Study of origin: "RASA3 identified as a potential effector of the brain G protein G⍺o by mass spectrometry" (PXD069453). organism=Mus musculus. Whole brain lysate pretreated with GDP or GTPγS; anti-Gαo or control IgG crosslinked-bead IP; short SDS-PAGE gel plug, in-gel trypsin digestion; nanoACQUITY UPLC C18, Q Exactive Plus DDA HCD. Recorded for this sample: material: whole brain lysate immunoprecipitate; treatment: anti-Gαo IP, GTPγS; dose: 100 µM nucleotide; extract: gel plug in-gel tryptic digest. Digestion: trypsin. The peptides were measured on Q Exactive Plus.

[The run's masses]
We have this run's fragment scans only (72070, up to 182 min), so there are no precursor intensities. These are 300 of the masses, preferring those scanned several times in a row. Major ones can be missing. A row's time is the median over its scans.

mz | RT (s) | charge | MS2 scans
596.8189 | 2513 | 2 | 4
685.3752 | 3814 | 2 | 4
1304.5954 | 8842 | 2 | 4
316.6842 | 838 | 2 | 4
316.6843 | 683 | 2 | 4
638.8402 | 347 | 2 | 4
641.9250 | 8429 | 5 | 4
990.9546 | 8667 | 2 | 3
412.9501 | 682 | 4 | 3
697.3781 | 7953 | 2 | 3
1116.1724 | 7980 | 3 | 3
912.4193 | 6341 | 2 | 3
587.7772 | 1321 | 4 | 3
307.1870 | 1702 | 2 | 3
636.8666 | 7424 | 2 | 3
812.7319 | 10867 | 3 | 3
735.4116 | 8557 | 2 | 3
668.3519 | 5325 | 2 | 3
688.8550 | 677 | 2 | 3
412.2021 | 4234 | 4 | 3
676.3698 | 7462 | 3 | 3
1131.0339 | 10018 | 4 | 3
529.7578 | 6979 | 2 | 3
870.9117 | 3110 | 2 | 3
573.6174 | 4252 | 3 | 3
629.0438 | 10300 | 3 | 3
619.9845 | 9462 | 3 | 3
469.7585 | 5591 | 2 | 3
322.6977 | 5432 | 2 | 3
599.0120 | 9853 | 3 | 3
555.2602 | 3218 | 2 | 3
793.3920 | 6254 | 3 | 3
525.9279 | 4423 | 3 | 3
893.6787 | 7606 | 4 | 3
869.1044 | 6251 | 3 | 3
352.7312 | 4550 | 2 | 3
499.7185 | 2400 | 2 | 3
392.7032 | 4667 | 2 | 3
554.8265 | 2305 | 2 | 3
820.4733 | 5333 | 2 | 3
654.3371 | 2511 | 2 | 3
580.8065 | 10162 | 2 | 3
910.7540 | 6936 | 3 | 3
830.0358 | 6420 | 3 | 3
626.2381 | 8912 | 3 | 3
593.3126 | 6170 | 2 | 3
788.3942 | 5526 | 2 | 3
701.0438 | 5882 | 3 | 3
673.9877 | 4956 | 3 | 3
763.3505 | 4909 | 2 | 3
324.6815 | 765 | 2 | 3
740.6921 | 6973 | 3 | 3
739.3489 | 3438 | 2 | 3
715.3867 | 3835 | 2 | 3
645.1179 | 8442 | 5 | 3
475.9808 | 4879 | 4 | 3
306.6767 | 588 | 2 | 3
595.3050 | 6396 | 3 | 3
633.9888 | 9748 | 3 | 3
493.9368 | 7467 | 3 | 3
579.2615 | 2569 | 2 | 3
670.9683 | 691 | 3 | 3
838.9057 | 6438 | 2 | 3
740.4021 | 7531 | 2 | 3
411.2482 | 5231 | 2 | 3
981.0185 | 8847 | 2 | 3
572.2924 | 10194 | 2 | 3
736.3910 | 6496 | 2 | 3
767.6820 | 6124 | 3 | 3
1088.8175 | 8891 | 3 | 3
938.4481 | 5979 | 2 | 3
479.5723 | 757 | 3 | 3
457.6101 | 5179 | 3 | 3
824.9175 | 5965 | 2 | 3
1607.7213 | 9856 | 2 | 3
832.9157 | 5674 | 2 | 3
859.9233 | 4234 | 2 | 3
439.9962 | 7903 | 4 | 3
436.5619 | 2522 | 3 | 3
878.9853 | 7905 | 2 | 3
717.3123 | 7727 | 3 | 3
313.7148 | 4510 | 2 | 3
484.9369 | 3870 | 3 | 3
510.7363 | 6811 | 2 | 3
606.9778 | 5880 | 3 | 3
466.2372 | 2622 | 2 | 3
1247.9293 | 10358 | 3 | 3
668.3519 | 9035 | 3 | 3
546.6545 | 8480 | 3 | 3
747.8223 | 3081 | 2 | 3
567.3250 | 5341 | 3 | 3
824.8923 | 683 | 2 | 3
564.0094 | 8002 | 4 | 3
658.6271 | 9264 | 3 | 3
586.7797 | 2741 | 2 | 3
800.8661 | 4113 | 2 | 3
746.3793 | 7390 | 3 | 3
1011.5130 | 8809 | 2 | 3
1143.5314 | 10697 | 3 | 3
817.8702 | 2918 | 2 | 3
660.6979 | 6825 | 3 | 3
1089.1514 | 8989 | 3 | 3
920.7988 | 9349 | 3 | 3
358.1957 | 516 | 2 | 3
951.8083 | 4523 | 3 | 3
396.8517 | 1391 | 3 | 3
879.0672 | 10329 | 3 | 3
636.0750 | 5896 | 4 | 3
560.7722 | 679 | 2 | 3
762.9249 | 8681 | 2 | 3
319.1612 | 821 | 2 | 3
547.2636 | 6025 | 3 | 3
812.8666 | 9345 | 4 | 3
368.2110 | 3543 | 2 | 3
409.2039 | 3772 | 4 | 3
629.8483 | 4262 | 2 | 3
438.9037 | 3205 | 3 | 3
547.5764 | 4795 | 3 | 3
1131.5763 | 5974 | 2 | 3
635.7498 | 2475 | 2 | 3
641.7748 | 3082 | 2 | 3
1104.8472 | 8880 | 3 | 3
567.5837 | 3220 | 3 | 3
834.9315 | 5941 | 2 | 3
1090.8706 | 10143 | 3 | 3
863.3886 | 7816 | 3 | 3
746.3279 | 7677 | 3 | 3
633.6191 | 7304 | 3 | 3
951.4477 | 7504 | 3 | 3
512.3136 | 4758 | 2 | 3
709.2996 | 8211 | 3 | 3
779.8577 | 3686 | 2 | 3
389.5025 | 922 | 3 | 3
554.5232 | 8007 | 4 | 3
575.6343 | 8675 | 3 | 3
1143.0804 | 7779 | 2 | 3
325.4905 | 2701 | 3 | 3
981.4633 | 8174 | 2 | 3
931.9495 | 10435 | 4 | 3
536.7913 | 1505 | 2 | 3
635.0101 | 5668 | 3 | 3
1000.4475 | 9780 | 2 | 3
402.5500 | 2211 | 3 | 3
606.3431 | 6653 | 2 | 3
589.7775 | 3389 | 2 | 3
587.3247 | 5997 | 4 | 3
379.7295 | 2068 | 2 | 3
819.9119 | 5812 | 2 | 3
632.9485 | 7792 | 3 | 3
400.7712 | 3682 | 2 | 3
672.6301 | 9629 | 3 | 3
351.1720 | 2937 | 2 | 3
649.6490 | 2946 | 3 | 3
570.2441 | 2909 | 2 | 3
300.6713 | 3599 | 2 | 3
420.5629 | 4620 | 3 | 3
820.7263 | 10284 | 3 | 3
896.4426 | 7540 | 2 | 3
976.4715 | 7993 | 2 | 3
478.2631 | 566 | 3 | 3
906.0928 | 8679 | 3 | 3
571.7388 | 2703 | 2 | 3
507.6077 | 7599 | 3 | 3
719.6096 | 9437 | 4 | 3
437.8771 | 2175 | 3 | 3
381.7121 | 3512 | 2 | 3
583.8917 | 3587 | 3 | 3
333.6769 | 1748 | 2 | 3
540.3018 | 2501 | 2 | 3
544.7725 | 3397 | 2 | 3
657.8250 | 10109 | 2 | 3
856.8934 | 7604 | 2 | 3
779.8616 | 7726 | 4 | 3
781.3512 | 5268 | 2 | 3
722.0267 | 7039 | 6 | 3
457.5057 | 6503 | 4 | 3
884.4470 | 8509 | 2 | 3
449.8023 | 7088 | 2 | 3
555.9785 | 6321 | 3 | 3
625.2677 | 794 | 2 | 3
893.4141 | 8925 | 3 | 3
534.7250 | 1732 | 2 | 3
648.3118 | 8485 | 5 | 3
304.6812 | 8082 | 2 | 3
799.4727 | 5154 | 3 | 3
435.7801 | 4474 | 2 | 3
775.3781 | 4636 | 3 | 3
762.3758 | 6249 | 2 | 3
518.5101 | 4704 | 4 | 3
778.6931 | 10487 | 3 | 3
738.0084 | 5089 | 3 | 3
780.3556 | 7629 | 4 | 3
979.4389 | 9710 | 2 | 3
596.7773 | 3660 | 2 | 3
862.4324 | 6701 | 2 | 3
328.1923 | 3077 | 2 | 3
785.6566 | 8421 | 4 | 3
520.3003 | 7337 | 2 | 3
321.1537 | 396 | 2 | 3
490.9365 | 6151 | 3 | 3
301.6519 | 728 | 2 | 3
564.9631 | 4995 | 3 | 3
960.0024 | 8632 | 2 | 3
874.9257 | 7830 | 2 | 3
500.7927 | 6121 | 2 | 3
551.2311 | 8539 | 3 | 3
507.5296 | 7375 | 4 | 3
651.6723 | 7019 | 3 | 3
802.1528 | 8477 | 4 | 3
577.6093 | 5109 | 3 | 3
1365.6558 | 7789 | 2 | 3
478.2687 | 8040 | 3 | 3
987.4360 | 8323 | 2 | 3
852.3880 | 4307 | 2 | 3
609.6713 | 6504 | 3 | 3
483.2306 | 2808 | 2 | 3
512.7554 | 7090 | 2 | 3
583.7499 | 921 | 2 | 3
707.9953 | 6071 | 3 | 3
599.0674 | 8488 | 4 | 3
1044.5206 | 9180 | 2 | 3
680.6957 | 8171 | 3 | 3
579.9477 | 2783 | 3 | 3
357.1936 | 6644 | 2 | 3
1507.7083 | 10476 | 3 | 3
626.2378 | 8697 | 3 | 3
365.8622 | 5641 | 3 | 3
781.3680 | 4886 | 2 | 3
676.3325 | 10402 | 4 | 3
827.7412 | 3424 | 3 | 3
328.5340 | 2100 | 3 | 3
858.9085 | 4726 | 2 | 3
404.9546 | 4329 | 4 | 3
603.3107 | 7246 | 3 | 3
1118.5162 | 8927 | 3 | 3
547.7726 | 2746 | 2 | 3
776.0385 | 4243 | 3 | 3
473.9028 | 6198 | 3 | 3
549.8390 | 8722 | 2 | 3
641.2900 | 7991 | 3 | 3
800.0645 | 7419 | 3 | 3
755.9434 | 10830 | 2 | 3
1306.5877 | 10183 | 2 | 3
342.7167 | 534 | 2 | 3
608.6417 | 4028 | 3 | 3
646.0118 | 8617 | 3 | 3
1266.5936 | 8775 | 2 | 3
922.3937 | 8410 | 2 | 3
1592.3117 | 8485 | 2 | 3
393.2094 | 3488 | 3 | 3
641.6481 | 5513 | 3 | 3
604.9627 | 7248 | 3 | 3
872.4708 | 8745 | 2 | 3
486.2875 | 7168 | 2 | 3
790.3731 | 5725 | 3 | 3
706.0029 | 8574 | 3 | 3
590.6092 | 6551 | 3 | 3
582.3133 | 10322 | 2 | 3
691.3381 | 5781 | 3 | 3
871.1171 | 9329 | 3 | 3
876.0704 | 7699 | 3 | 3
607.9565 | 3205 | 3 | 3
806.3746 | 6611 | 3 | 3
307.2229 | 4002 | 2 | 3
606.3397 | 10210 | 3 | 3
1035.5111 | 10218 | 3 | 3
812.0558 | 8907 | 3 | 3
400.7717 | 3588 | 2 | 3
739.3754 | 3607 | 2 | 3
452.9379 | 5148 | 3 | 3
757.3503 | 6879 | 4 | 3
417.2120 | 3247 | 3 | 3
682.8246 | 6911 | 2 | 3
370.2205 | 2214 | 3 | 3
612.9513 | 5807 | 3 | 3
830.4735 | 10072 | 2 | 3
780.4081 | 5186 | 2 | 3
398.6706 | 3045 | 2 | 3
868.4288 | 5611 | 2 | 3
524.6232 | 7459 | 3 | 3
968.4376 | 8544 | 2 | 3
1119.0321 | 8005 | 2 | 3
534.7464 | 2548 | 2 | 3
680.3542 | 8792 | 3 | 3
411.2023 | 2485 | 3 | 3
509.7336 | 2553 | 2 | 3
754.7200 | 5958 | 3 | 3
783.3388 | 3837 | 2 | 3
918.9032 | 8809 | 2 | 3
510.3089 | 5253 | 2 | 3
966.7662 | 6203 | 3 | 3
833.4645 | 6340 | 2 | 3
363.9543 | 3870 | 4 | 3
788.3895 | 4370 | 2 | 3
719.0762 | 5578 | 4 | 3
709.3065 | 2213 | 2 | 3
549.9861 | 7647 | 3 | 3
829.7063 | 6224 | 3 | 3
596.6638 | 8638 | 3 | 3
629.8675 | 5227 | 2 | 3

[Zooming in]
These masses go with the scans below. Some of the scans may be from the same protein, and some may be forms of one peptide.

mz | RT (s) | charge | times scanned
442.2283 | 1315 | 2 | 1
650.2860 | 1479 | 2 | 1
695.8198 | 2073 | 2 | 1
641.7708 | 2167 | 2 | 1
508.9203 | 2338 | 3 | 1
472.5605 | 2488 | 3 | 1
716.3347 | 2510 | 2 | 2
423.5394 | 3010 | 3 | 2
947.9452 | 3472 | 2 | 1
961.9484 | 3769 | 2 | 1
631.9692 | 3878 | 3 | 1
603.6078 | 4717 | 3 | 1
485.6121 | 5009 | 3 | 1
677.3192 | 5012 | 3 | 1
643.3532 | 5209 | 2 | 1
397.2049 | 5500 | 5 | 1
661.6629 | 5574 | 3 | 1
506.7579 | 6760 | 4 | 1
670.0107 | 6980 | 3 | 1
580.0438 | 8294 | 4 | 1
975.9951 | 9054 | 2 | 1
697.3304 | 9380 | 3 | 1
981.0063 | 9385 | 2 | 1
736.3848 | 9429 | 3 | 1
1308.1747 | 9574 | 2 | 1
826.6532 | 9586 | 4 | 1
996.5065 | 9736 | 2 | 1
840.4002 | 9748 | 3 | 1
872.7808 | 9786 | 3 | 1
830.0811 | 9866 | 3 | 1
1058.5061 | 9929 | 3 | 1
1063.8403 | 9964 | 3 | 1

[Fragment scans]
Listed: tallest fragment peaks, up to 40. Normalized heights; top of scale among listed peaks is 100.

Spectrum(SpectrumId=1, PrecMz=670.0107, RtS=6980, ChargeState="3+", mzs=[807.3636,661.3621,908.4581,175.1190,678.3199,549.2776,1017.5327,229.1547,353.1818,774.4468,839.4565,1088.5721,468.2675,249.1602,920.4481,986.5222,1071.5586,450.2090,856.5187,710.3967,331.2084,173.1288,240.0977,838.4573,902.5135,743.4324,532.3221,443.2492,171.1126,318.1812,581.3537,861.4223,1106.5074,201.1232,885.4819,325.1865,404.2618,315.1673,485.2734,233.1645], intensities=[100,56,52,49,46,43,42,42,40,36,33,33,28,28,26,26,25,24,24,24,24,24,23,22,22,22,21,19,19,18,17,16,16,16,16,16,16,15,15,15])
Fragment ions:
171.1126 AV internal
175.1190 y_1+
404.2618 y_3+
450.2090 b_4+
532.3221 y_4+
549.2776 b_5+
661.3621 y_5+
678.3199 b_6+
774.4468 y_6+
807.3636 b_7+
885.4819 y_7-NH3+
902.5135 y_7+
920.4481 b_8+
1017.5327 y_8+
1088.5721 y_9+
1106.5074 b_10+
Interpretation: (+26.02)-HSQAVEELADQLEQTKR
Reliability: tentative, 60%

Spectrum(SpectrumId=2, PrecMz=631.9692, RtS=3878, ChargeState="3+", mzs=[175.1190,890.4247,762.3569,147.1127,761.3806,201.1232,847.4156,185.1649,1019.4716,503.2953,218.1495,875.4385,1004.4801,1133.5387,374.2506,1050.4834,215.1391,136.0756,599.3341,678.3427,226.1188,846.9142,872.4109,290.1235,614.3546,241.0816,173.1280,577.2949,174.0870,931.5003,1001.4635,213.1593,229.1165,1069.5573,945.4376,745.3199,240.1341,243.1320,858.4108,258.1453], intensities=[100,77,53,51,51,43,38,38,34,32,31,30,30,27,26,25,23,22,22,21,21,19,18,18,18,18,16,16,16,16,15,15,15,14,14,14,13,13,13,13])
Fragment ions:
174.0870 a_2+
175.1190 y_1+
374.2506 y_3+
503.2953 y_4+
745.3199 b_6-NH3+
761.3806 y_6+
762.3569 b_6+
846.9142 y_13++
847.4156 y_13++ M+1
858.4108 b_7-NH3+
872.4109 y_7-H2O+
875.4385 b_7+
890.4247 y_7+
1001.4635 y_8-H2O+
1004.4801 b_8+
1019.4716 y_8+
1133.5387 b_9+
Interpretation: NSFREQLEEEEEAKR
Reliability: confident, 99%

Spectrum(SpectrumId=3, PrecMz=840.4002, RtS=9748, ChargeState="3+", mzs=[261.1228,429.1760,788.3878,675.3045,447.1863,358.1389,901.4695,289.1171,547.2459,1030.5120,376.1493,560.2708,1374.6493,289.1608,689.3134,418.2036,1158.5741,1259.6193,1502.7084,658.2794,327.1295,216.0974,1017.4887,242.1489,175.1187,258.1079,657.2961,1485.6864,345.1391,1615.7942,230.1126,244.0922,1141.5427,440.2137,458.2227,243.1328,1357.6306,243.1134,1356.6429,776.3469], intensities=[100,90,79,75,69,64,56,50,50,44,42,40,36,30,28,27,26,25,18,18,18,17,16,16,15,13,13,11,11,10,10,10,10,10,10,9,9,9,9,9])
Fragment ions:
175.1187 y_1+
216.0974 SQ internal
230.1126 TQ internal
242.1489 QL internal
243.1328 LE internal
244.0922 QD internal
258.1079 QE internal
261.1228 a_2+
289.1171 b_2+
289.1608 y_2+
327.1295 ESQ-H2O internal
345.1391 ESQ internal
358.1389 b_3-H2O+
376.1493 b_3+
418.2036 y_3+
429.1760 b_4-H2O+
447.1863 b_4+
458.2227 LESQ internal
547.2459 y_4+
560.2708 b_5+
657.2961 y_5-H2O+
658.2794 y_5-NH3+
675.3045 y_5+
689.3134 b_6+
776.3469 b_7+
788.3878 y_6+
901.4695 y_7+
1017.4887 b_9+
1030.5120 y_8+
1141.5427 y_9-NH3+
1158.5741 y_9+
1259.6193 y_10+
1356.6429 y_11-H2O+
1357.6306 y_11-NH3+
1374.6493 y_11+
1485.6864 y_12-NH3+
1502.7084 y_12+
1615.7942 y_13+
Interpretation: (+26.02)-DFSALESQLQDTQELLQEENR
Reliability: fairly confident, 90%

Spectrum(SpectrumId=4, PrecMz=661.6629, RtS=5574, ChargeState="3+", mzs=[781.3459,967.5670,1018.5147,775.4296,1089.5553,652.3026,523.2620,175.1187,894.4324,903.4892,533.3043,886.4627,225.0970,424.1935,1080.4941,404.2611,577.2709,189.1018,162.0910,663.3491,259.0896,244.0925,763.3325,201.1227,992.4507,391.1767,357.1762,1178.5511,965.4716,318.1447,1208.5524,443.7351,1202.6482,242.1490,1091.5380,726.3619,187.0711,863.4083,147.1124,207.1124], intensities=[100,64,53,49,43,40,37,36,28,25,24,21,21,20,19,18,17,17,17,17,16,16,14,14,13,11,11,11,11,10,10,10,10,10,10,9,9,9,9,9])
Fragment ions:
175.1187 y_1+
187.0711 AD internal
225.0970 b_2+
242.1490 QL internal
244.0925 DQ internal
318.1447 b_6-NH3++
357.1762 DQL internal
391.1767 b_7++
404.2611 y_3+
424.1935 b_4+
443.7351 y_7-NH3++
523.2620 b_5+
533.3043 y_4+
652.3026 b_6+
763.3325 b_7-H2O+
775.4296 y_6+
781.3459 b_7+
886.4627 y_7-NH3+
894.4324 b_8+
903.4892 y_7+
965.4716 b_9+
1018.5147 y_8+
1080.4941 b_10+
1089.5553 y_9+
1208.5524 b_11+
Interpretation: HSQAVEELADQLEQ(+0.98)TKR
Reliability: confident, 98%

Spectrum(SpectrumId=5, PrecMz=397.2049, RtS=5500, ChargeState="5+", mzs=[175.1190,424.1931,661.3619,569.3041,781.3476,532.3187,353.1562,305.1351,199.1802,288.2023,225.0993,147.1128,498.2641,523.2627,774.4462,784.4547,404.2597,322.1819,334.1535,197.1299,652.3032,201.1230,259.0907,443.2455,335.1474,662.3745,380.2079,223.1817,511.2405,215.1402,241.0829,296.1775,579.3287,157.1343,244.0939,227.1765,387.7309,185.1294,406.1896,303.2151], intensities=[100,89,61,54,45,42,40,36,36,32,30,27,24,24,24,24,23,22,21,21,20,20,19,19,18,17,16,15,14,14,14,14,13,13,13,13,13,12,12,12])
Against scan 4, this peptide measures about 0.98 Da lighter. Shared peaks include that scan's b_2+, b_4+, b_5+, b_6+, b_7+, y_1+ and y_3+. Moved by the same mass: scan 4's y_4+ to 532.3187, y_6+ to 774.4462.
Fragment ions:
157.1343 LA-CO internal
175.1190 y_1+
185.1294 LA internal
225.0993 b_2+
241.0829 EE-H2O internal
244.0939 DQ internal
259.0907 EE internal
303.2151 y_2+
322.1819 y_5-H2O++
335.1474 b_3-H2O+
353.1562 b_3+
387.7309 y_6++
404.2597 y_3+
424.1931 b_4+
443.2455 y_7-NH3++
523.2627 b_5+
532.3187 y_4+
652.3032 b_6+
661.3619 y_5+
774.4462 y_6+
781.3476 b_7+
Interpretation: HSQAVEELADQLEQTKR
Reliability: confident, 99%

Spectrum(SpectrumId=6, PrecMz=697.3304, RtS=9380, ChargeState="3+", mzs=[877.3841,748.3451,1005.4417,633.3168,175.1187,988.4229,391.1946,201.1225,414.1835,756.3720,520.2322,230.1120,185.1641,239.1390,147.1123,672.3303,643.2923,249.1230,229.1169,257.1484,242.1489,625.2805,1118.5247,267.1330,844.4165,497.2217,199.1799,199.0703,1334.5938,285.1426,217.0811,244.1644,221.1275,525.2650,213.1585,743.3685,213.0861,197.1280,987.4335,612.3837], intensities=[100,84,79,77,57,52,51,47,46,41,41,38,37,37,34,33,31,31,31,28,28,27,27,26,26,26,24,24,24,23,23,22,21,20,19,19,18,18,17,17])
Fragment ions:
175.1187 y_1+
199.0703 SE-H2O internal
201.1225 IS internal
217.0811 SE internal
229.1169 DL internal
230.1120 TQ internal
242.1489 QI internal
257.1484 a_2+
267.1330 b_2-H2O+
285.1426 b_2+
391.1946 y_3+
414.1835 b_3+
497.2217 b_4-H2O+
520.2322 y_4+
625.2805 b_5-H2O+
633.3168 y_5+
643.2923 b_5+
748.3451 y_6+
756.3720 b_6+
877.3841 y_7+
987.4335 y_8-H2O+
988.4229 y_8-NH3+
1005.4417 y_8+
1118.5247 y_9+
1334.5938 y_11+
Interpretation: (+42.01)-ELETQISELQEDLESER
Reliability: fairly confident, 85%

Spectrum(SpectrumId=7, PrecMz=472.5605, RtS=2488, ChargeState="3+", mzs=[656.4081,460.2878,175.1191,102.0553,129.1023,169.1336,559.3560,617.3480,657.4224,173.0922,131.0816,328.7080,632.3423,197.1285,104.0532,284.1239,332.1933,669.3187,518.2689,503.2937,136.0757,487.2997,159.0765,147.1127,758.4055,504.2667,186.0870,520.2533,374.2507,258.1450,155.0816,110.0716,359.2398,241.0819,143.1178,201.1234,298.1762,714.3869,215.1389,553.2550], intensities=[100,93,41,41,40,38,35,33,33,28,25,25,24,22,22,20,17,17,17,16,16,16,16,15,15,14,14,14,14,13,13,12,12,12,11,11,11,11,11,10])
Fragment ions:
102.0553 immonium E
175.1191 y_1+
284.1239 b_2+
374.2507 y_3+
503.2937 y_4+
632.3423 y_5+
Interpretation: (+26.02)-EQLEEEEEAKR
Reliability: doubtful, 35%

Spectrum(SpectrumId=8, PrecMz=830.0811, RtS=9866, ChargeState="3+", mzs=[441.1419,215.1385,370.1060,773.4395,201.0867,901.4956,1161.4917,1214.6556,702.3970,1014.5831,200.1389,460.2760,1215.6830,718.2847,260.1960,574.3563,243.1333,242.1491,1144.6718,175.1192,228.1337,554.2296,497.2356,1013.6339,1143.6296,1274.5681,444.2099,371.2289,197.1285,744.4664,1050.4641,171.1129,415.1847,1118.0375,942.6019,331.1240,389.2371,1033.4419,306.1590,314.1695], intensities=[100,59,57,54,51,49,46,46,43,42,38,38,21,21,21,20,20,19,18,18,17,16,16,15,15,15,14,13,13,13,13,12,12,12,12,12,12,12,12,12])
Fragment ions:
201.0867 AE internal
215.1385 a_2+
242.1491 QI internal
243.1333 b_2+
260.1960 y_2+
314.1695 IAE internal
331.1240 SDQ internal
371.2289 y_3-H2O+
389.2371 y_3+
415.1847 b_4+
444.2099 LSDQ internal
460.2760 y_4+
702.3970 y_6+
718.2847 b_7+
773.4395 y_7+
901.4956 y_8+
1014.5831 y_9+
1033.4419 b_10+
1143.6296 y_10+
1161.4917 b_11+
1214.6556 y_11+
1274.5681 b_12+
Interpretation: LEGDSTDLSDQIAELQAQ(+0.98)IAELK
Reliability: confident, 98%

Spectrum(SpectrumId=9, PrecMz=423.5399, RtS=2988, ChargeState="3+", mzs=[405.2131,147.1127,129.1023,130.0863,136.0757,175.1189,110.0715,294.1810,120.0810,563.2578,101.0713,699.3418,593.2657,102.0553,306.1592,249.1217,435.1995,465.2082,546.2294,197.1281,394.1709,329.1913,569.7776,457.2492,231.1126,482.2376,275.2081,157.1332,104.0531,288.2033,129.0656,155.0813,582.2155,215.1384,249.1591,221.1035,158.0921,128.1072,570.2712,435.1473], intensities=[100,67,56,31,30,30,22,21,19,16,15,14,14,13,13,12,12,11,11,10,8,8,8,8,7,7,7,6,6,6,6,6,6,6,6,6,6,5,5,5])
Fragment ions:
101.0713 immonium Q
102.0553 immonium E
104.0531 immonium M
110.0715 immonium H
158.0921 y_1-NH3+
175.1189 y_1+
306.1592 y_2+
394.1709 b_3+
435.1995 y_3+
465.2082 b_4+
546.2294 y_4-NH3+
563.2578 y_4+
593.2657 b_5+
Interpretation: (+26.02)-THEAQIQEMR
Reliability: fairly confident, 85%

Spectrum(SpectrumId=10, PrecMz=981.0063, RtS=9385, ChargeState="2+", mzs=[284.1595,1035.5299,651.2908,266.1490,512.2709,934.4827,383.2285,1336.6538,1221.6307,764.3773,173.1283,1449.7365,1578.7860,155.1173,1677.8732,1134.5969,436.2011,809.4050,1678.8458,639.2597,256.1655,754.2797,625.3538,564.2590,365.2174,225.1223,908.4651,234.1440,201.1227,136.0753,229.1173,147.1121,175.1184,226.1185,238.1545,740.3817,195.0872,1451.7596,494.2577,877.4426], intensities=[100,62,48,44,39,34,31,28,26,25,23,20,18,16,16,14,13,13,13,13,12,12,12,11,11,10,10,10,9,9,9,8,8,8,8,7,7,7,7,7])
Fragment ions:
147.1121 y_1+
173.1283 VT-CO internal
201.1227 VT internal
229.1173 VE internal
234.1440 y_2+
256.1655 a_2+
266.1490 b_2-H2O+
284.1595 b_2+
365.2174 b_3-H2O+
383.2285 b_3+
436.2011 y_4+
494.2577 b_4-H2O+
512.2709 b_4+
564.2590 y_5+
625.3538 b_5+
651.2908 y_6+
740.3817 b_6+
764.3773 y_7+
809.4050 b_7-H2O+
908.4651 b_8-H2O+
934.4827 y_9+
1035.5299 y_10+
1134.5969 y_11+
1221.6307 y_12+
1336.6538 y_13+
1449.7365 y_14+
1578.7860 y_15+
Interpretation: (+42.01)-LQVELDSVTGLLSQSDSK
Reliability: leaning, 75%

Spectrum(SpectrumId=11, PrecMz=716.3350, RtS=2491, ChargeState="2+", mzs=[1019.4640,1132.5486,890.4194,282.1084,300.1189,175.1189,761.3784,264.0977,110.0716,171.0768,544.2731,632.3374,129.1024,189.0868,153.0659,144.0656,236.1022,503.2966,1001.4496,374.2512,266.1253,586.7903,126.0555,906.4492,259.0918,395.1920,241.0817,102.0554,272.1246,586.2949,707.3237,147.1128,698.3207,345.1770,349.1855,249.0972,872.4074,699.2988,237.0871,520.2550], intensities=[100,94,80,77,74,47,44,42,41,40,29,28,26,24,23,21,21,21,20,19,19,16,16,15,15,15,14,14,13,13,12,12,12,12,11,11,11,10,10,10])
Against scan 2, this peptide measures about 462.23 Da lighter. Recurring here: scan 2's y_1+, y_3+, y_4+, y_6+, y_7+ and y_8+. Shifted by that mass: that scan's b_6+ to 300.1189 (b_2+ here).
Fragment ions:
102.0554 immonium E
144.0656 a_1+
175.1189 y_1+
241.0817 EE-H2O internal
259.0918 EE internal
272.1246 a_2+
282.1084 b_2-H2O+
300.1189 b_2+
374.2512 y_3+
395.1920 b_3-H2O+
503.2966 y_4+
632.3374 y_5+
707.3237 parent-H2O++
761.3784 y_6+
872.4074 y_7-H2O+
890.4194 y_7+
1001.4496 y_8-H2O+
1019.4640 y_8+
1132.5486 y_9+
Interpretation: (+42.01)-EQLEEEEEAKR
Reliability: leaning, 65%

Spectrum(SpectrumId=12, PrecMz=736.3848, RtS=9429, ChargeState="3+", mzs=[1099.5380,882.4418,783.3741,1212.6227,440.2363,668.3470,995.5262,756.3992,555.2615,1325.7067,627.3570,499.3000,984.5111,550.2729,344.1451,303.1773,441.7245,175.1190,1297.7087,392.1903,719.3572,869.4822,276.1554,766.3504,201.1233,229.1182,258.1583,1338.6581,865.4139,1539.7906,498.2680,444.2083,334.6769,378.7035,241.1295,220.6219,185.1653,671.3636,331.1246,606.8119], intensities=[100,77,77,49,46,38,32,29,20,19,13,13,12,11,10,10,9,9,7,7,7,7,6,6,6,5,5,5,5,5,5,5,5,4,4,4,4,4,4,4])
Fragment ions:
175.1190 y_1+
201.1233 LD-CO internal
220.6219 y_3++
229.1182 LD internal
241.1295 b_2-NH3+
258.1583 b_2+
303.1773 y_2+
334.6769 y_5++
344.1451 LDD internal
378.7035 b_6++
392.1903 y_6++
440.2363 y_3+
441.7245 y_7++
498.2680 y_8++
499.3000 b_4+
550.2729 b_9++
555.2615 y_4+
606.8119 b_10++
627.3570 b_5+
668.3470 y_5+
756.3992 b_6+
766.3504 y_6-NH3+
783.3741 y_6+
865.4139 y_7-NH3+
869.4822 b_7+
882.4418 y_7+
984.5111 b_8+
995.5262 y_8+
1099.5380 b_9+
1212.6227 b_10+
1297.7087 a_11+
1325.7067 b_11+
1338.6581 y_11+
1539.7906 b_13+
Interpretation: TRLQQELDDLLVDLDHQR
Reliability: confident, 99%

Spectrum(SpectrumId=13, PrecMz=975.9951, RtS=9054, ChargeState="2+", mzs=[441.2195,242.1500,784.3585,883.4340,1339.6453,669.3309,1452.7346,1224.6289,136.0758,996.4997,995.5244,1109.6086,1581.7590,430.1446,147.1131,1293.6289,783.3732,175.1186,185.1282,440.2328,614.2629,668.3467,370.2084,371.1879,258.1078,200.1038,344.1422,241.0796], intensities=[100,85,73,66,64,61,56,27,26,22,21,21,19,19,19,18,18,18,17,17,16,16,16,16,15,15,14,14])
Fragment ions:
175.1186 y_1+
242.1500 b_2+
258.1078 QE internal
344.1422 LDD internal
370.2084 b_3+
441.2195 y_3+
669.3309 y_5+
784.3585 y_6+
883.4340 y_7+
996.4997 y_8+
1109.6086 y_9+
1224.6289 y_10+
1339.6453 y_11+
1452.7346 y_12+
1581.7590 y_13+
Interpretation: LQQELDDLLVDLDHQ(+0.98)R
Reliability: fairly confident, 95%

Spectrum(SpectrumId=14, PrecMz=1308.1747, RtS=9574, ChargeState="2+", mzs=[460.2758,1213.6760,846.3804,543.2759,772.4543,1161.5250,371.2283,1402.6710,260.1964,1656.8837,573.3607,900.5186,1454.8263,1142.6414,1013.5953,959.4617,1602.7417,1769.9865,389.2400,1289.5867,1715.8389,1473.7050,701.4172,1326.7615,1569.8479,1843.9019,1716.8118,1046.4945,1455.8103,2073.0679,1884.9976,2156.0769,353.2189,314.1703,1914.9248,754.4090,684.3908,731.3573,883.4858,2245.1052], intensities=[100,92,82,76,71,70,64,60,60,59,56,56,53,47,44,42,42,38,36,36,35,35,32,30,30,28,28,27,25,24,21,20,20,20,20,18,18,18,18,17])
Compared with scan 8, the neutral mass is about 127.11 Da heavier. Shared peaks include that scan's y_2+, y_3+ and y_4+.
Fragment ions:
260.1964 y_2+
314.1703 IAE internal
353.2189 b_3-H2O+
371.2283 b_3+
389.2400 y_3+
460.2758 y_4+
543.2759 b_5+
573.3607 y_5+
684.3908 y_6-NH3+
701.4172 y_6+
731.3573 b_7+
772.4543 y_7+
846.3804 b_8+
883.4858 y_8-NH3+
900.5186 y_8+
959.4617 b_9+
1013.5953 y_9+
1046.4945 b_10+
1142.6414 y_10+
1161.5250 b_11+
1213.6760 y_11+
1289.5867 b_12+
1326.7615 y_12+
1402.6710 b_13+
1454.8263 y_13+
1473.7050 b_14+
1569.8479 y_14+
1602.7417 b_15+
1656.8837 y_15+
1715.8389 b_16+
1843.9019 b_17+
1884.9976 y_17+
1914.9248 b_18+
2073.0679 y_19+
2156.0769 b_20+
2245.1052 y_21+
Interpretation: KLEGDSTDLSDQIAELQAQIAELK
Reliability: confident, 99%

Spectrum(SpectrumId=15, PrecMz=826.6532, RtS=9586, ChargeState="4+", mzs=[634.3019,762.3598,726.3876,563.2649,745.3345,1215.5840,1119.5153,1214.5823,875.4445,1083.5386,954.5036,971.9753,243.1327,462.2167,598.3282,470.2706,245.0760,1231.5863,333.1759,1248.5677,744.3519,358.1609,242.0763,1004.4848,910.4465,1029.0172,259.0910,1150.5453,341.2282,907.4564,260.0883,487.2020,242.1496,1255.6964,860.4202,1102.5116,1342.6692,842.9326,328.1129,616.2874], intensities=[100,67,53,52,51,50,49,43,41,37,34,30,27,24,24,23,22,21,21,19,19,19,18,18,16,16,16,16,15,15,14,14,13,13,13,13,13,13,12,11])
Fragment ions:
242.1496 QL internal
243.1327 LE internal
245.0760 ED internal
259.0910 EE internal
333.1759 y_3+
341.2282 b_3+
358.1609 VEE internal
462.2167 y_4+
470.2706 b_4+
487.2020 ELED internal
563.2649 y_5+
598.3282 b_5+
616.2874 y_6-H2O+
634.3019 y_6+
726.3876 b_6+
744.3519 y_7-H2O+
745.3345 y_7-NH3+
762.3598 y_7+
842.9326 b_14++
875.4445 y_8+
907.4564 b_15++
954.5036 b_8+
971.9753 b_16++
1004.4848 y_9+
1083.5386 b_9+
1119.5153 y_10+
1150.5453 b_19++
1214.5823 b_10+
1215.5840 b_10+ M+1
1342.6692 b_11+
Interpretation: RALEQQVEEMKTQLEELEDELQATEDAK
Reliability: confident, 99%

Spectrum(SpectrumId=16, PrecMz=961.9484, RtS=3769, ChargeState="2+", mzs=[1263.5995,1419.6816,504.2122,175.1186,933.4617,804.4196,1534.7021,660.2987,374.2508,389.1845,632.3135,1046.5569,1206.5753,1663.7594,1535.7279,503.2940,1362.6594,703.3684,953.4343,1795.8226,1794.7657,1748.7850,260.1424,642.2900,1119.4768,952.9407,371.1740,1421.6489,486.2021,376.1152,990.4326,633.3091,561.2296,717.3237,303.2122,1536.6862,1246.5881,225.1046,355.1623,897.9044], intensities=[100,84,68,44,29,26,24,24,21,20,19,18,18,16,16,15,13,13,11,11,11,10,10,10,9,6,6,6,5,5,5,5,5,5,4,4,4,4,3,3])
Fragment ions:
175.1186 y_1+
260.1424 b_2+
303.2122 y_2+
371.1740 b_3-H2O+
374.2508 y_3+
376.1152 MED internal
389.1845 b_3+
486.2021 b_4-H2O+
503.2940 y_4+
504.2122 b_4+
561.2296 b_5+
632.3135 y_11++
642.2900 b_6-H2O+
660.2987 b_6+
703.3684 y_6+
717.3237 b_7+
804.4196 y_7+
897.9044 y_16++
933.4617 y_8+
952.9407 parent-H2O++
953.4343 parent-NH3++
990.4326 b_9+
1046.5569 y_9+
1119.4768 b_10+
1206.5753 y_10+
1246.5881 y_11-NH3+
1263.5995 y_11+
1362.6594 y_12+
1419.6816 y_13+
1534.7021 y_14+
1663.7594 y_15+
1748.7850 b_16+
1794.7657 y_16+
Interpretation: KMEDGVGC(+57.02)LETAEEAKR
Reliability: confident, 99%

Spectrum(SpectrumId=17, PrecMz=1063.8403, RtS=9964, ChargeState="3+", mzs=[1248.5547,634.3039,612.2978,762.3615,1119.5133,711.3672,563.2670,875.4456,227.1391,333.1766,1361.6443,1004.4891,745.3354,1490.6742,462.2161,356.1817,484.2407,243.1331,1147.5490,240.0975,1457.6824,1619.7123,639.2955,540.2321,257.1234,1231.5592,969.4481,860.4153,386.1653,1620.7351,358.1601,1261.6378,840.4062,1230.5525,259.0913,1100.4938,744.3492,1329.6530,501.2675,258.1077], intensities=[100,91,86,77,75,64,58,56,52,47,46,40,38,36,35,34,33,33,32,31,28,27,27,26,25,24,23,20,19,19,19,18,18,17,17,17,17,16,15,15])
Against scan 15, this peptide measures about 114.08 Da lighter. Shared peaks include scan 15's y_3+, y_4+, y_5+, y_6+, y_7+, y_8+, y_9+ and y_10+. Shifted by that mass: that scan's b_3+ to 227.1391 (b_2+ here), b_4+ to 356.1817 (b_3+ here), b_5+ to 484.2407 (b_4+ here), b_6+ to 612.2978 (b_5+ here), b_8+ to 840.4062 (b_7+ here).
Fragment ions:
227.1391 b_2+
240.0975 EQ-H2O internal
243.1331 LE internal
257.1234 QQ internal
258.1077 EQ internal
259.0913 EE internal
333.1766 y_3+
356.1817 b_3+
358.1601 VEE internal
386.1653 EQQ internal
462.2161 y_4+
484.2407 b_4+
563.2670 y_5+
612.2978 b_5+
634.3039 y_6+
711.3672 b_6+
744.3492 y_7-H2O+
745.3354 y_7-NH3+
762.3615 y_7+
840.4062 b_7+
875.4456 y_8+
969.4481 b_8+
1004.4891 y_9+
1100.4938 b_9+
1119.5133 y_10+
1230.5525 y_11-H2O+
1231.5592 y_21-NH3++
1248.5547 y_11+
1361.6443 y_12+
1457.6824 b_12+
1490.6742 y_13+
1619.7123 y_14+
Interpretation: (+42.01)-ALEQQVEEMKTQLEELEDELQATEDAK
Reliability: fairly confident, 90%

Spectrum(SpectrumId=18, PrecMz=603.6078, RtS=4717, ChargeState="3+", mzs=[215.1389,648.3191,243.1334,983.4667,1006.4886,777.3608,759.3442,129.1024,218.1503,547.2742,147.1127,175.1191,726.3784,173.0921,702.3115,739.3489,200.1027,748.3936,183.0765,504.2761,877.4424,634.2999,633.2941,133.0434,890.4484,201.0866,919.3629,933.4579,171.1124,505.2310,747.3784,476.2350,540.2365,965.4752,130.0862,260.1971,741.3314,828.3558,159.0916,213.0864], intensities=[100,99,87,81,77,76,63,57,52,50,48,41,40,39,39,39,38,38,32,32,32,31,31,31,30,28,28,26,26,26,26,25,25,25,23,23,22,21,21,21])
Fragment ions:
129.1024 y_1-H2O+
130.0862 y_1-NH3+
133.0434 immonium C(cam)
147.1127 y_1+
171.1124 b_1+
218.1503 y_2+
476.2350 y_4+
547.2742 y_5+
648.3191 y_6+
702.3115 b_6+
777.3608 y_7+
890.4484 y_8+
919.3629 b_8+
Interpretation: (+42.01)-KMEDGVGC(+57.02)LETAEEAK
Reliability: fairly confident, 85%

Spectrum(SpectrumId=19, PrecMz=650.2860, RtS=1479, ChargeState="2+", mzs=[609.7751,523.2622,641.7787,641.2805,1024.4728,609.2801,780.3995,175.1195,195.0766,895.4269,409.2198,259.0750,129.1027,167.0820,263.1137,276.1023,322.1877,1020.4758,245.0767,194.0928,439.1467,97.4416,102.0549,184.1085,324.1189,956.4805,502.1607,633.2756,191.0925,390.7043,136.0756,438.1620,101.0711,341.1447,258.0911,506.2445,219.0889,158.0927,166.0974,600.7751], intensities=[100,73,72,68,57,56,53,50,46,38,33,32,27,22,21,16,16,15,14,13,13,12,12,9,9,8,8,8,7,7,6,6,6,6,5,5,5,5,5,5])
Fragment ions:
101.0711 a_1+
102.0549 immonium E
158.0927 y_1-NH3+
175.1195 y_1+
245.0767 ED internal
258.0911 b_2-H2O+
259.0750 b_2-NH3+
276.1023 b_2+
322.1877 y_2+
341.1447 b_3-CH4SO+
390.7043 y_6++
409.2198 y_3+
502.1607 b_4-H2O+
523.2622 y_4+
641.2805 parent-H2O++
641.7787 parent-NH3++
780.3995 y_6+
895.4269 y_7+
1024.4728 y_8+
Interpretation: QM(+15.99)EDEKNSFR
Reliability: confident, 99%

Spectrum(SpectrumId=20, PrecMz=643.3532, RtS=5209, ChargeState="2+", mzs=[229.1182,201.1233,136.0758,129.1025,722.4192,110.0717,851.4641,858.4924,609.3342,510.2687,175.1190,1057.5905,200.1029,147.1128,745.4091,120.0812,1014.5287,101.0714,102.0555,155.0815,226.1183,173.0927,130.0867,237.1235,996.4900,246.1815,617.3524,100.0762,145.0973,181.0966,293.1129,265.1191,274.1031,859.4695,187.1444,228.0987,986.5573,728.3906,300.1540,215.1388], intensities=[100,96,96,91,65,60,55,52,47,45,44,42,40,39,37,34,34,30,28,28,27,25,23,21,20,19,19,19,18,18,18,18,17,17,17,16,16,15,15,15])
Fragment ions:
101.0714 immonium Q
102.0555 immonium E
129.1025 y_1-H2O+
130.0867 y_1-NH3+
147.1128 y_1+
201.1233 a_2+
229.1182 b_2+
246.1815 y_2+
300.1540 b_3+
617.3524 y_5+
745.4091 y_6+
858.4924 y_7+
986.5573 y_8+
1057.5905 y_9+
Interpretation: VEAQLQELQ(+0.98)VK
Reliability: fairly confident, 95%

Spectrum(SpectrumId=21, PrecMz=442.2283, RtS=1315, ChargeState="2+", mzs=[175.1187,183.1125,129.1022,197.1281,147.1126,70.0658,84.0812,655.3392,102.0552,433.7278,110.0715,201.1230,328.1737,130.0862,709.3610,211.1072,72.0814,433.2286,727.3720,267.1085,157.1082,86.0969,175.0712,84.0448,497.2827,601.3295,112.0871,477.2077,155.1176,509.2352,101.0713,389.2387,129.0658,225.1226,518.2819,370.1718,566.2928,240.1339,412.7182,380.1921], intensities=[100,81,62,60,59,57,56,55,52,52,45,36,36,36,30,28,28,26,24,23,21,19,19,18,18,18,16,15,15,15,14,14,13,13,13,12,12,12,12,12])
Fragment ions:
72.0814 immonium V
84.0448 immonium E-H2O
84.0812 immonium K-NH3
86.0969 immonium L/I
102.0552 a_1+
110.0715 immonium H
129.1022 y_1-H2O+
130.0862 y_1-NH3+
147.1126 y_1+
201.1230 a_2+
211.1072 b_2-H2O+
328.1737 y_5++
380.1921 HEL internal
389.2387 y_3+
433.2286 parent-H2O++
477.2077 b_4-H2O+
509.2352 HELE internal
518.2819 y_4+
655.3392 y_5+
Interpretation: (+42.01)-SVHELEK
Reliability: fairly confident, 85%

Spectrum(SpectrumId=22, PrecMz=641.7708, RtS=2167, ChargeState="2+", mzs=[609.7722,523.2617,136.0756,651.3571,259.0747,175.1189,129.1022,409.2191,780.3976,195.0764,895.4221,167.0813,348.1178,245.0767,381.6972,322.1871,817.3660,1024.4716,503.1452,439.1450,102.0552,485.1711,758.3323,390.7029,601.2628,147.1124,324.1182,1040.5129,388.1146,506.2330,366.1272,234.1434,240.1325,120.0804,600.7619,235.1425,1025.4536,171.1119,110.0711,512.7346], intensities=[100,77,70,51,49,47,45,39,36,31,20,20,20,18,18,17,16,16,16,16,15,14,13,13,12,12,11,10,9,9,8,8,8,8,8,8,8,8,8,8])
Compared with scan 19, this peptide measures about 17.03 Da lighter. The peaks in common include that scan's y_1+, y_2+, y_3+, y_4+, y_6+, y_6++, y_7+ and y_8+. Moved by the same mass: scan 19's b_2+ to 259.0747.
Fragment ions:
102.0552 immonium E
120.0804 immonium F
175.1189 y_1+
195.0764 b_2-CH4SO+
245.0767 ED internal
259.0747 b_2+
322.1871 y_2+
324.1182 b_3-CH4SO+
381.6972 y_6-H2O++
388.1146 b_3+
390.7029 y_6++
409.2191 y_3+
439.1450 b_4-CH4SO+
503.1452 b_4+
506.2330 y_4-NH3+
512.7346 y_8++
523.2617 y_4+
609.7722 parent-CH4SO++
651.3571 y_5+
780.3976 y_6+
895.4221 y_7+
1024.4716 y_8+
Interpretation: (-17.03)-QM(+15.99)EDEKNSFR
Reliability: confident, 99%

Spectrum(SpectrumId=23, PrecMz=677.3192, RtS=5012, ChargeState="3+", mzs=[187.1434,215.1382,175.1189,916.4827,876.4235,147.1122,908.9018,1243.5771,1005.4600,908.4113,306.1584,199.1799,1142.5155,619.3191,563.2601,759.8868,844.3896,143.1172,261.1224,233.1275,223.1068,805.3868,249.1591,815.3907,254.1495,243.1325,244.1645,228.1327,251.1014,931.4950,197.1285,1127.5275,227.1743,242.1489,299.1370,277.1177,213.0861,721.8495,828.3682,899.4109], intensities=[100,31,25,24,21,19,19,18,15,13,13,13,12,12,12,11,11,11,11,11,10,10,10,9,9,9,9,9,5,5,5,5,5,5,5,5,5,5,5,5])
Relative to scan 9, this peptide measures about 761.34 Da heavier. Recurring here: scan 9's y_1+, y_2+ and y_4+.
Fragment ions:
175.1189 y_1+
187.1434 a_2+
197.1285 b_2-H2O+
215.1382 b_2+
242.1489 IQ internal
243.1325 LE internal
306.1584 y_2+
563.2601 y_4+
721.8495 y_12++
805.3868 y_6+
876.4235 y_7+
899.4109 y_15-H2O++
908.4113 y_15++
1005.4600 y_8+
1142.5155 y_9+
1243.5771 y_10+
Interpretation: TLEDEAKTHEAQ(+0.98)IQEMR
Reliability: fairly confident, 95%

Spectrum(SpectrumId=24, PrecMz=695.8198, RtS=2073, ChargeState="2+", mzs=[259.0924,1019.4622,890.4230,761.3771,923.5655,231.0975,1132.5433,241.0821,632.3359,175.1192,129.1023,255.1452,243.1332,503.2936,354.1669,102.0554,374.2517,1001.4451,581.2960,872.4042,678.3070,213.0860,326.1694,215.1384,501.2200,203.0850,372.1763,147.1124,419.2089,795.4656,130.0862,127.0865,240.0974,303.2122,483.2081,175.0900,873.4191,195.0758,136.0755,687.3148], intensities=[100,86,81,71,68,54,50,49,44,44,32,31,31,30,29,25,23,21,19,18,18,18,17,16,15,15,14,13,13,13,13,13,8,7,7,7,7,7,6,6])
Relative to scan 2, this peptide measures about 503.26 Da lighter. Recurring here: that scan's y_1+, y_3+, y_4+, y_6+, y_7+ and y_8+. Moved by the same mass: that scan's b_6+ to 259.0924 (b_2+ here), b_7+ to 372.1763 (b_3+ here), b_8+ to 501.2200 (b_4+ here).
Fragment ions:
102.0554 a_1+
175.1192 y_1+
215.1384 Q(+0.98)L-CO internal
231.0975 a_2+
241.0821 b_2-H2O+
243.1332 Q(+0.98)L internal
259.0924 b_2+
303.2122 y_2+
354.1669 b_3-H2O+
372.1763 b_3+
374.2517 y_3+
483.2081 b_4-H2O+
501.2200 b_4+
503.2936 y_4+
632.3359 y_5+
687.3148 parent-NH3++
761.3771 y_6+
872.4042 y_7-H2O+
890.4230 y_7+
1001.4451 y_8-H2O+
1019.4622 y_8+
1132.5433 y_9+
Interpretation: EQ(+0.98)LEEEEEAKR
Reliability: fairly confident, 95%

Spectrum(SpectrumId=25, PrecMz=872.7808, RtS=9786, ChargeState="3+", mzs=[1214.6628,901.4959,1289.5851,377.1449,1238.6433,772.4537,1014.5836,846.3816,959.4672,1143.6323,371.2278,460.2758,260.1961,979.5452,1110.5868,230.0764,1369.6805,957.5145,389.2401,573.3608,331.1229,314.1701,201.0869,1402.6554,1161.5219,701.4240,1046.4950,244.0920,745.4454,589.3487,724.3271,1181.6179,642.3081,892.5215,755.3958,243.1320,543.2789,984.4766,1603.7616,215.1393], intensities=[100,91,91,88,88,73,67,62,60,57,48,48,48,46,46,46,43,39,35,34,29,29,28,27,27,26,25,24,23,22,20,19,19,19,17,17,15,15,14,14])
Relative to scan 14, this peptide measures about 0.99 Da heavier. The peaks in common include scan 14's b_12+, b_13+, y_2+, y_3+, y_4+, y_5+, y_6+ and y_7+. Moved by the same mass: scan 14's y_8+ to 901.4959, y_9+ to 1014.5836, y_10+ to 1143.6323, y_11+ to 1214.6628.
Fragment ions:
201.0869 AE internal
215.1393 LE-CO internal
243.1320 LE internal
244.0920 DQ internal
260.1961 y_2+
314.1701 IAE internal
331.1229 SDQ internal
371.2278 b_3+
389.2401 y_3+
460.2758 y_4+
543.2789 b_5+
573.3608 y_5+
701.4240 y_6+
772.4537 y_7+
846.3816 b_8+
901.4959 y_8+
959.4672 b_9+
1014.5836 y_9+
1046.4950 b_10+
1143.6323 y_10+
1161.5219 b_11+
1214.6628 y_11+
1289.5851 b_12+
1402.6554 b_13+
Interpretation: KLEGDSTDLSDQIAELQ(+0.98)AQIAELK
Reliability: confident, 99%

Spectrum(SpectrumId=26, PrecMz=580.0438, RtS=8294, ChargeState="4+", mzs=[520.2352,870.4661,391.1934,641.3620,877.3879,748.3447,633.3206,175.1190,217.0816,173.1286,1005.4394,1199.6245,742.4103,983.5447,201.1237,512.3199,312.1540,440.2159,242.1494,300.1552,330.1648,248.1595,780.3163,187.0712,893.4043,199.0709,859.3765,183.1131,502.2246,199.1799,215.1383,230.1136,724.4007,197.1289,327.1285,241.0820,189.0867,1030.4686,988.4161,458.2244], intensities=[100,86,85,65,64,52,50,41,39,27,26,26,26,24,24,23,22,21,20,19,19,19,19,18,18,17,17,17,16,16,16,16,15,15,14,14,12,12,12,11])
Relative to scan 6, this peptide measures about 227.18 Da heavier. Recurring here: scan 6's y_1+, y_3+, y_4+, y_5+, y_6+, y_7+ and y_8+. Shifted by that mass: that scan's b_2+ to 512.3199 (b_4+ here), b_3+ to 641.3620 (b_5+ here), b_5+ to 870.4661 (b_7+ here), b_6+ to 983.5447 (b_8+ here).
Fragment ions:
173.1286 IS-CO internal
175.1190 y_1+
183.1131 IS-H2O internal
189.0867 SE-CO internal
199.0709 SE-H2O internal
201.1237 IS internal
217.0816 SE internal
230.1136 TQ internal
242.1494 QI internal
312.1540 ISE-H2O internal
330.1648 ISE internal
391.1934 y_3+
458.2244 QISE internal
502.2246 y_4-H2O+
512.3199 b_4+
520.2352 y_4+
633.3206 y_5+
641.3620 b_5+
724.4007 b_6-H2O+
742.4103 b_6+
748.3447 y_6+
859.3765 y_7-H2O+
870.4661 b_7+
877.3879 y_7+
983.5447 b_8+
988.4161 y_8-NH3+
1005.4394 y_8+
1199.6245 b_10+
Interpretation: IRELETQISELQEDLESER
Reliability: confident, 99%

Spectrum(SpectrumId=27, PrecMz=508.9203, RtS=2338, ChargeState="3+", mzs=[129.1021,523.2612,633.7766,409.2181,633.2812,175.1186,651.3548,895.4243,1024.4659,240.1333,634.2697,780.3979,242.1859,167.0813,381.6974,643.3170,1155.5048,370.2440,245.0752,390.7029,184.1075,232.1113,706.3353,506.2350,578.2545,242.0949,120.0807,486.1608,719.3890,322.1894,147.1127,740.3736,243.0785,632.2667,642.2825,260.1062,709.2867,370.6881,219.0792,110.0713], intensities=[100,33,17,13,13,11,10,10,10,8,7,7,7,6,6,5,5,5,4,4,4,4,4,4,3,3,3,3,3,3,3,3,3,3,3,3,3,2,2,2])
Against scan 19, this peptide measures about 225.18 Da heavier. Shared peaks include scan 19's y_1+, y_2+, y_3+, y_4+, y_6+, y_6++, y_7+ and y_8+.
Fragment ions:
120.0807 immonium F
175.1186 y_1+
232.1113 QM-CO internal
242.1859 b_2+
245.0752 ED internal
260.1062 QM internal
322.1894 y_2+
370.2440 b_3+
381.6974 y_6-H2O++
390.7029 y_6++
409.2181 y_3+
506.2350 y_4-NH3+
523.2612 y_4+
578.2545 y_9++
633.2812 y_10-H2O++
633.7766 y_10-NH3++
642.2825 y_10++
651.3548 y_5+
706.3353 y_11++
780.3979 y_6+
895.4243 y_7+
1024.4659 y_8+
1155.5048 y_9+
Interpretation: LKQMEDEKNSFR
Reliability: confident, 99%

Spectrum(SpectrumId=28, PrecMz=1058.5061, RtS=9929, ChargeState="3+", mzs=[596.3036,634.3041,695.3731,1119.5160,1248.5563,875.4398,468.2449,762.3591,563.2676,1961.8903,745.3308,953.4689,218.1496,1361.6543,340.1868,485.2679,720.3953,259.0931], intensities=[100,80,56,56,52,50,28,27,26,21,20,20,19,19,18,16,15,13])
Compared with scan 17, the neutral mass is about 16.00 Da lighter. Recurring here: that scan's y_5+, y_6+, y_7+, y_8+, y_10+, y_11+ and y_12+. Shifted by that mass: scan 17's b_3+ to 340.1868, b_4+ to 468.2449, b_5+ to 596.3036, b_6+ to 695.3731.
Fragment ions:
218.1496 y_2+
259.0931 EE internal
340.1868 b_3+
468.2449 b_4+
563.2676 y_5+
596.3036 b_5+
634.3041 y_6+
695.3731 b_6+
745.3308 y_7-NH3+
762.3591 y_7+
875.4398 y_8+
1119.5160 y_10+
1248.5563 y_11+
1361.6543 y_12+
Interpretation: (+26.02)-ALEQQVEEMKTQLEELEDELQATEDAK
Reliability: fairly confident, 90%

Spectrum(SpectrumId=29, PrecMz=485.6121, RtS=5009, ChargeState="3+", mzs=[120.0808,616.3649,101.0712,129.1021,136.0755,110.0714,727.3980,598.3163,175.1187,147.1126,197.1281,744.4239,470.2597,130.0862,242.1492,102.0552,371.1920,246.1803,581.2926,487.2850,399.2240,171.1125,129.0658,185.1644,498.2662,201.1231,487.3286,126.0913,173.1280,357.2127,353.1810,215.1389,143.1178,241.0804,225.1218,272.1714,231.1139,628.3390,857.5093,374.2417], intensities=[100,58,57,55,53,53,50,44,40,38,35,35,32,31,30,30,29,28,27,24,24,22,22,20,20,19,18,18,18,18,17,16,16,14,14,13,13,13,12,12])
Fragment ions:
101.0712 immonium Q
102.0552 immonium E
129.1021 y_1-H2O+
130.0862 y_1-NH3+
143.1178 a_1+
147.1126 y_1+
171.1125 b_1+
246.1803 y_2+
353.1810 LQE-H2O internal
357.2127 y_3-NH3+
371.1920 LQE internal
374.2417 y_3+
399.2240 b_3+
470.2597 b_4+
487.3286 y_4+
581.2926 b_5-NH3+
598.3163 b_5+
616.3649 y_5+
727.3980 y_6-NH3+
744.4239 y_6+
857.5093 y_7+
Interpretation: (+42.01)-KVEAQLQELQVK
Reliability: fairly confident, 90%

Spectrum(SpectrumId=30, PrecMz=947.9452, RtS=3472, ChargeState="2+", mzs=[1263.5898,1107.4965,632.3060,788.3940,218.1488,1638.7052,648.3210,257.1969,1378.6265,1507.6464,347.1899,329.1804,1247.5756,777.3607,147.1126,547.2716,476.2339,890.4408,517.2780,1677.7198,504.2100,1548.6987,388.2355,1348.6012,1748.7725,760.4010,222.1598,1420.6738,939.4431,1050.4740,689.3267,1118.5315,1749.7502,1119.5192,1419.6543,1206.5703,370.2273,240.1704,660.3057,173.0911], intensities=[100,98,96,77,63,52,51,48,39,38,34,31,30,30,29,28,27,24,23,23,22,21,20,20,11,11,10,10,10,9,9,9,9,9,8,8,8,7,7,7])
Compared with scan 18, the neutral mass is about 86.07 Da heavier. Shared peaks include that scan's y_1+, y_2+, y_4+, y_5+, y_6+, y_7+ and y_8+. Shifted by that mass: that scan's b_6+ to 788.3940 (b_7+ here).
Fragment ions:
147.1126 y_1+
173.0911 TA internal
218.1488 y_2+
240.1704 b_2-NH3+
257.1969 b_2+
329.1804 y_3-H2O+
347.1899 y_3+
370.2273 b_3-H2O+
388.2355 b_3+
476.2339 y_4+
504.2100 KMED internal
517.2780 b_4+
547.2716 y_5+
632.3060 b_5+
648.3210 y_6+
689.3267 b_6+
760.4010 a_7+
777.3607 y_7+
788.3940 b_7+
890.4408 y_8+
939.4431 parent-NH3++
1050.4740 y_9+
1107.4965 y_10+
1118.5315 b_10+
1206.5703 y_11+
1247.5756 b_11+
1263.5898 y_12+
1378.6265 y_13+
1419.6543 b_13+
1507.6464 y_14+
1548.6987 b_14+
1638.7052 y_15+
1677.7198 b_15+
1748.7725 b_16+
1749.7502 y_16-NH3+
Interpretation: KKMEDGVGC(+57.02)LETAEEAK
Reliability: confident, 99%

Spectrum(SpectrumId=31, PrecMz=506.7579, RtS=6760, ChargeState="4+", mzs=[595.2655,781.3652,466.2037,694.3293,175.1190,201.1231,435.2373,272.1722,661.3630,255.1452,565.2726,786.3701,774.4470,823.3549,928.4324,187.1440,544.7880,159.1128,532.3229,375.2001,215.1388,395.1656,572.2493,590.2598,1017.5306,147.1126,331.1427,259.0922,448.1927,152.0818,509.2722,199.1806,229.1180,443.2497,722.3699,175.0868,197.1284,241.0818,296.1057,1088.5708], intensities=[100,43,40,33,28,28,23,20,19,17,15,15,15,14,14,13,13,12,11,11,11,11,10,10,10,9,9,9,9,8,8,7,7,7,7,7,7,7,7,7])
Compared with scan 5, this peptide measures about 42.01 Da heavier. Recurring here: that scan's y_1+, y_4+, y_5+ and y_6+. Shifted by that mass: that scan's b_3+ to 395.1656, b_4+ to 466.2037, b_5+ to 565.2726, b_7+ to 823.3549.
Fragment ions:
152.0818 a_1+
175.1190 y_1+
395.1656 b_3+
448.1927 b_4-H2O+
466.2037 b_4+
509.2722 y_8++
532.3229 y_4+
544.7880 y_9++
565.2726 b_5+
661.3630 y_5+
774.4470 y_6+
823.3549 b_7+
1017.5306 y_8+
1088.5708 y_9+
Interpretation: (+42.01)-HSQAVEELADQLEQTKR
Reliability: fairly confident, 85%

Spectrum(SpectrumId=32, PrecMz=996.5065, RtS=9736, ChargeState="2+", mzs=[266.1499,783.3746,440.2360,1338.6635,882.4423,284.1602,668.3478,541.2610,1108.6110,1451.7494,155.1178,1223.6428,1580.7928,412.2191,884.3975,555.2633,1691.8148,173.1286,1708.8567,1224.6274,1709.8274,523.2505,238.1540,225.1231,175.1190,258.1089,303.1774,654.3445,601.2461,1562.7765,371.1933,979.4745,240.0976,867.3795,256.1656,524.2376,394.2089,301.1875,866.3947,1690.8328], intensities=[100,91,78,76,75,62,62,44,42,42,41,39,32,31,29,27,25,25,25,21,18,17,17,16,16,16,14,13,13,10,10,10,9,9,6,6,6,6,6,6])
Fragment ions:
175.1190 y_1+
240.0976 QE-H2O internal
256.1656 a_2+
258.1089 QE internal
266.1499 b_2-H2O+
284.1602 b_2+
303.1774 y_2+
371.1933 QEL internal
394.2089 b_3-H2O+
412.2191 b_3+
440.2360 y_3+
523.2505 b_4-H2O+
524.2376 b_4-NH3+
541.2610 b_4+
555.2633 y_4+
654.3445 b_5+
668.3478 y_5+
783.3746 y_6+
866.3947 b_7-H2O+
867.3795 b_7-NH3+
882.4423 y_7+
884.3975 b_7+
979.4745 b_8-H2O+
1108.6110 y_9+
1223.6428 y_10+
1338.6635 y_11+
1451.7494 y_12+
1562.7765 y_13-H2O+
1580.7928 y_13+
1690.8328 y_14-H2O+
1691.8148 y_14-NH3+
1708.8567 y_14+
Interpretation: (+42.01)-LQQELDDLLVDLDHQR
Reliability: tentative, 40%

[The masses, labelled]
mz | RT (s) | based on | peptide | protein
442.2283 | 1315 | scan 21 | (+42.01)-SVHELEK | Myh9
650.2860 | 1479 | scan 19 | QM(+15.99)EDEKNSFR | Myh9
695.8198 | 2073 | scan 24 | EQ(+0.98)LEEEEEAKR | Myh9
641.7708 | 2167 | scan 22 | (-17.03)-QM(+15.99)EDEKNSFR | Myh9
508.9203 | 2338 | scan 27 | LKQMEDEKNSFR | Myh9
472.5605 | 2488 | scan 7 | (+26.02)-EQLEEEEEAKR (only a guess) | Myh9, if the peptide is right
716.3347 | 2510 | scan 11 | (+42.01)-EQLEEEEEAKR (uncertain) | Myh9, if the peptide is right
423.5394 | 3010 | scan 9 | (+26.02)-THEAQIQEMR | Myh9
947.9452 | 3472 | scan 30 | KKMEDGVGC(+57.02)LETAEEAK | Myh9
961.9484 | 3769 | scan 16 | KMEDGVGC(+57.02)LETAEEAKR | Myh9
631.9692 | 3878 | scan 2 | NSFREQLEEEEEAKR | Myh9
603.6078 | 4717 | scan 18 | (+42.01)-KMEDGVGC(+57.02)LETAEEAK | Myh9
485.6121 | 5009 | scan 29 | (+42.01)-KVEAQLQELQVK | Myh9
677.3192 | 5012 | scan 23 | TLEDEAKTHEAQ(+0.98)IQEMR | Myh9
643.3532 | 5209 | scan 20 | VEAQLQELQ(+0.98)VK | Myh9
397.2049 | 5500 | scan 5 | HSQAVEELADQLEQTKR | Myh9
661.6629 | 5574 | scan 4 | HSQAVEELADQLEQ(+0.98)TKR | Myh9
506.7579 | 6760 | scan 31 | (+42.01)-HSQAVEELADQLEQTKR | Myh9
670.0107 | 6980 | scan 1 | (+26.02)-HSQAVEELADQLEQTKR (uncertain) | Myh9, if the peptide is right
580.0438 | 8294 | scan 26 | IRELETQISELQEDLESER | Myh9
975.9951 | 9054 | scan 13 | LQQELDDLLVDLDHQ(+0.98)R | Myh9
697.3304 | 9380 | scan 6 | (+42.01)-ELETQISELQEDLESER | Myh9
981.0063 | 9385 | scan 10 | (+42.01)-LQVELDSVTGLLSQSDSK (uncertain) | Myh9, if the peptide is right
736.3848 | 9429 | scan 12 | TRLQQELDDLLVDLDHQR | Myh9
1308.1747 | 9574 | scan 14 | KLEGDSTDLSDQIAELQAQIAELK | Myh9
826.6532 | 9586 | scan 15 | RALEQQVEEMKTQLEELEDELQATEDAK | Myh9
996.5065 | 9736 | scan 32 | (+42.01)-LQQELDDLLVDLDHQR (only a guess) | Myh9, if the peptide is right
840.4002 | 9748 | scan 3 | (+26.02)-DFSALESQLQDTQELLQEENR | Myh9
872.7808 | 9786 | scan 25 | KLEGDSTDLSDQIAELQ(+0.98)AQIAELK | Myh9
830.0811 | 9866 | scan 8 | LEGDSTDLSDQIAELQAQ(+0.98)IAELK | Myh9
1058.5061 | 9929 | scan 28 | (+26.02)-ALEQQVEEMKTQLEELEDELQATEDAK | Myh9
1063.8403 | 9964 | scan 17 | (+42.01)-ALEQQVEEMKTQLEELEDELQATEDAK | Myh9

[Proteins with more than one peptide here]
- Scans 2, 3, 4, 5, 6, 8, 9, 12, 13, 14, 15, 16, 17, 18, 19, 20, 21, 22, 23, 24, 25, 26, 27, 28, 29, 30 and 31: 22 peptides of Myosin-9 (Myh9, Q8VDD5). These scans cover residues 1052-1075, 1106-1124, 1175-1191, 1194-1210, 1249-1260, 1302-1322, 1331-1353, 1371-1388, 1416-1433, 1519-1525 and 1528-1555 of its 1960 residues. Scans 1, 7, 10, 11 and 32 may belong here too.